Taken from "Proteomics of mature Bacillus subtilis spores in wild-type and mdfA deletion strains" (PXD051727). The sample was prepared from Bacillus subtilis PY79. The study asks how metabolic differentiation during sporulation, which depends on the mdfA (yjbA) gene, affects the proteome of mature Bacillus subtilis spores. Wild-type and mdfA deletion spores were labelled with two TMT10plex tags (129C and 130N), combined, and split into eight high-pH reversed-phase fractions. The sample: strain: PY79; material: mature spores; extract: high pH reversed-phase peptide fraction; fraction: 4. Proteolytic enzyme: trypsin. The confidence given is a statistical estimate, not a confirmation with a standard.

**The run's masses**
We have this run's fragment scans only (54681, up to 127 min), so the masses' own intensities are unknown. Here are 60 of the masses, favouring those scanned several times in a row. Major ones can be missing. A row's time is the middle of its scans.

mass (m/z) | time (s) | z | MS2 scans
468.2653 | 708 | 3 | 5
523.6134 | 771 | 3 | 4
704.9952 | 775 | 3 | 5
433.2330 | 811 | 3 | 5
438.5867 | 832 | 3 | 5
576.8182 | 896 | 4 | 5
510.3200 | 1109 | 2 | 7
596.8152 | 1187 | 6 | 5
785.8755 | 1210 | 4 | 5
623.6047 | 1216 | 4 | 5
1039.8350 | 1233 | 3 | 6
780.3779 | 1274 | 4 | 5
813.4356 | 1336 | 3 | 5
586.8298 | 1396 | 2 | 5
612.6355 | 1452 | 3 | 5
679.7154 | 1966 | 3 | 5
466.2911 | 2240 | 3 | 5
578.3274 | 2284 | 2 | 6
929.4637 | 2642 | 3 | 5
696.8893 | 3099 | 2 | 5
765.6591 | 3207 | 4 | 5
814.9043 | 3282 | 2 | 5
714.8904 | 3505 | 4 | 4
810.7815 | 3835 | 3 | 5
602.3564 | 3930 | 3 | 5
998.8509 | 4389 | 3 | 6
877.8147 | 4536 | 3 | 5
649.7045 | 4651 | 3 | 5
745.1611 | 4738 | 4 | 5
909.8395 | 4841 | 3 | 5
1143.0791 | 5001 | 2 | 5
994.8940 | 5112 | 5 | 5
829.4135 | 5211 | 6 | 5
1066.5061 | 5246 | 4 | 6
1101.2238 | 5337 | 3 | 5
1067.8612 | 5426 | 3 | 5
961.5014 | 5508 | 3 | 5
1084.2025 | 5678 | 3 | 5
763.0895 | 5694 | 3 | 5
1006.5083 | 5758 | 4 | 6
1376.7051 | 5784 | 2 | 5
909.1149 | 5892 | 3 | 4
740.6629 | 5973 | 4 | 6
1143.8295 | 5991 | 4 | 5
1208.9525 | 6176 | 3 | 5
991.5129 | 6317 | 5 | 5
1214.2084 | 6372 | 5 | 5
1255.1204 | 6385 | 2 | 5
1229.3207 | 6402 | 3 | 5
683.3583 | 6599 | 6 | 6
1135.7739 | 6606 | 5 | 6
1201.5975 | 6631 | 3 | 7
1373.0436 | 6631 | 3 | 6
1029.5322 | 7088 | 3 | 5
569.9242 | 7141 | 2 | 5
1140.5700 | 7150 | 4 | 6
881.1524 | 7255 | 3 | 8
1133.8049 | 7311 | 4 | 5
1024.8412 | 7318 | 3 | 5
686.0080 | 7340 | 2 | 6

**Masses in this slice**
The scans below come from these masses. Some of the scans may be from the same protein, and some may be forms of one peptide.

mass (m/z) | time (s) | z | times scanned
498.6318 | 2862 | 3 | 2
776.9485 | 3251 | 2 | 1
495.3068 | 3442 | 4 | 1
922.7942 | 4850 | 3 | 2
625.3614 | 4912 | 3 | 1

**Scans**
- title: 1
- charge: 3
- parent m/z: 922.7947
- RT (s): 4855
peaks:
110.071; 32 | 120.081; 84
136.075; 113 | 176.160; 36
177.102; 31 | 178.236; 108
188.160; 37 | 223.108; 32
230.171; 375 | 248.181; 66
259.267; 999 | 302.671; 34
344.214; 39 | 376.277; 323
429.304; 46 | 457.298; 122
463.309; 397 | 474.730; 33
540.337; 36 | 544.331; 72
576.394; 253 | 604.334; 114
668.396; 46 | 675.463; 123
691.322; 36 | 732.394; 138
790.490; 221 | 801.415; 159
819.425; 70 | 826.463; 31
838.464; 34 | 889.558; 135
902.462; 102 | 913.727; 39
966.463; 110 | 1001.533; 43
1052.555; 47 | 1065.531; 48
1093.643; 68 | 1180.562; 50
Hits:
1) [TMT6plex]-NIM[Oxidation]QSM[Oxidation]VDNSYEGFVDVISK[TMT6plex]	near certain, 99%
Protein: Putative signal peptide peptidase SppA (sppA, O34525)
Assigned peaks:
ion	m/z
F immonium	120.081
Y immonium	136.075
tag ion	230.171
b1	344.214
y1	376.277
a2	429.304
b2	457.298
y2	463.309
b3-CH4SO	540.337
y3	576.394
b3	604.334
b4-CH4SO	668.396
y4	675.463
b4	732.394
y5	790.490
b5-H2O	801.415
b5	819.425
y6	889.558
b6-CH4SO	902.462
b6	966.463
b7-CH4SO	1001.533
b7	1065.531
y8	1093.643
b8	1180.562

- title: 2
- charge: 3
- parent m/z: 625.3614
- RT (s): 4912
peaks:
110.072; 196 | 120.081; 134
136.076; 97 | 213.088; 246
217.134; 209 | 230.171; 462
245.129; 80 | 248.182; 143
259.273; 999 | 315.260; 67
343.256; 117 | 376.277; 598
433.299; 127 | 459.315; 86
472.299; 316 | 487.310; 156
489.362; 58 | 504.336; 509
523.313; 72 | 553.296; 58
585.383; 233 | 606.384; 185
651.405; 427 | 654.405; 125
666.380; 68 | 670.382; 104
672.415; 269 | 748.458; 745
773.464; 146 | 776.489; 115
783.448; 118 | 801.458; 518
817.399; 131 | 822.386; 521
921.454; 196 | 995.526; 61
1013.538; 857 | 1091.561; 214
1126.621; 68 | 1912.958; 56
Hits:
1) [TMT6plex]-IELSEPDLPFQK[TMT6plex]	near certain, 99%
Protein: Sporulation killing factor maturation protein SkfB (skfB, O31423)
Assigned peaks:
ion	m/z
F immonium	120.081
int(PD)	213.088
int(PF-CO)	217.134
tag ion	230.171
int(PF)	245.129
a1	315.260
b1	343.256
y1	376.277
b2	472.299
y2-NH3	487.310
y2	504.336
b3	585.383
y3	651.405
b4-H2O	654.405
b4	672.415
y4	748.458
a5	773.464
b5-H2O	783.448
b5	801.458
b7-H2O	995.526
b7	1013.538
b8	1126.621
Likely interfering peptide: [TMT6plex]-EQGYDVIGIFM[Oxidation]K[TMT6plex] (3+, m/z 625.34): y2 523.313, y3 670.382, b5 822.386, b6 921.454, b8 1091.561

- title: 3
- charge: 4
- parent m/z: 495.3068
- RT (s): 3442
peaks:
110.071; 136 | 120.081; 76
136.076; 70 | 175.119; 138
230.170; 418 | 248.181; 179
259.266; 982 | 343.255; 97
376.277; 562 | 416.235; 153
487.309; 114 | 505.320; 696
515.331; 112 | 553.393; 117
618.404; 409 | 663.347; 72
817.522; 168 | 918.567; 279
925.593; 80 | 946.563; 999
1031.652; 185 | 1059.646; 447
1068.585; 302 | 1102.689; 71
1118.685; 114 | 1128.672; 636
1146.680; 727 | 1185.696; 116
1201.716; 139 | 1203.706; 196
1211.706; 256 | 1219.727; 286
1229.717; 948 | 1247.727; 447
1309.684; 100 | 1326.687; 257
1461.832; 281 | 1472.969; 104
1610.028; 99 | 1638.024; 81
Hits:
1) [TMT6plex]-K[TMT6plex]TEEISTIIEK[TMT6plex]	near certain, 99%
Protein: Uncharacterized protein YjjA (yjjA, O34394)
Assigned peaks:
ion	m/z
tag ion	230.170
y1	376.277
y2-H2O	487.309
y2	505.320
y3	618.404
b3	817.522
a4	918.567
b4	946.563
a5	1031.652
b5	1059.646
a6	1118.685
b6-H2O	1128.672
b6	1146.680
a7	1219.727
b7-H2O	1229.717
b7	1247.727

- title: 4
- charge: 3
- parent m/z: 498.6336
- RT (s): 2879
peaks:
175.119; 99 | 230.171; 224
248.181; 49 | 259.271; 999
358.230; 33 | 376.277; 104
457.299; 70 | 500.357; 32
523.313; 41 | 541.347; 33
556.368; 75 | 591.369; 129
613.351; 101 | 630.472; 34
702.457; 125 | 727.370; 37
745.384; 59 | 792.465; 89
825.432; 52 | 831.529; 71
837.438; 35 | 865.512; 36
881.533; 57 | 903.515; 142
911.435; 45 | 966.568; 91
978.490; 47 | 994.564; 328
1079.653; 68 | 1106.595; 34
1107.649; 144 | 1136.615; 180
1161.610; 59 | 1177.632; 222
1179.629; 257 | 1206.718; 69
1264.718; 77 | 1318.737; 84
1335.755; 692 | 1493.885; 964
Hits:
1) [TMT6plex]-GRGYINEVK[TMT6plex]	toss-up, 60%
2) something else	toss-up, 40%
Protein: Uncharacterized protein YjjA (yjjA, O34394), if the peptide is right
Assigned peaks:
ion	m/z
tag ion	230.171
y1	376.277
y5	831.529
y6	994.564
precursor	1493.885

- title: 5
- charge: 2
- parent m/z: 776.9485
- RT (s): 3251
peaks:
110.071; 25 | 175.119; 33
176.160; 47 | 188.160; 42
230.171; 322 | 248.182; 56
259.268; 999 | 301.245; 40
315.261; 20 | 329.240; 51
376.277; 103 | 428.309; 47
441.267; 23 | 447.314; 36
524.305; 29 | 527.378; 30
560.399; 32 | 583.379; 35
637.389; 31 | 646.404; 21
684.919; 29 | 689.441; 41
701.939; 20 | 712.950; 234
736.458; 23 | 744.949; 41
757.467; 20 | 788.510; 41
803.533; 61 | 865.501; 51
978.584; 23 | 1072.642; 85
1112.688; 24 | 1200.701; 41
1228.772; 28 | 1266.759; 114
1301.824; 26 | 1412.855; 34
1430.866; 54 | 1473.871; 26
Hits:
1) [TMT6plex]-M[Oxidation]GAM[Oxidation]IVELAK[TMT6plex]	very likely, 90%
Protein: Uncharacterized protein YjjA (yjjA, O34394)
Assigned peaks:
ion	m/z
tag ion	230.171
y1	376.277
b3-CH4SO	441.267
y2	447.314
y3	560.399
y4	689.441
precursor-CH4SO²⁺	744.949
y5	788.510
y9-CH4SO	1112.688

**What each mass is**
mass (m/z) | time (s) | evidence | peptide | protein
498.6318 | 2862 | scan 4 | [TMT6plex]-GRGYINEVK[TMT6plex] (uncertain) | yjjA, if the peptide is right
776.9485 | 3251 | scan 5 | [TMT6plex]-M[Oxidation]GAM[Oxidation]IVELAK[TMT6plex] | yjjA
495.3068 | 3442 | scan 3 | [TMT6plex]-K[TMT6plex]TEEISTIIEK[TMT6plex] | yjjA
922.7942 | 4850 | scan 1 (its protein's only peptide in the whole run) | [TMT6plex]-NIM[Oxidation]QSM[Oxidation]VDNSYEGFVDVISK[TMT6plex] | sppA (rests on one peptide)
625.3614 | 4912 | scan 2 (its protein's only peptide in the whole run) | [TMT6plex]-IELSEPDLPFQK[TMT6plex] | skfB (rests on one peptide)

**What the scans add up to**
- Scans 3 and 5: 2 peptides of Uncharacterized protein YjjA (yjjA, O34394). These scans cover residues 17-27 and 255-264 of its 270 residues. Scan 4 may belong here too.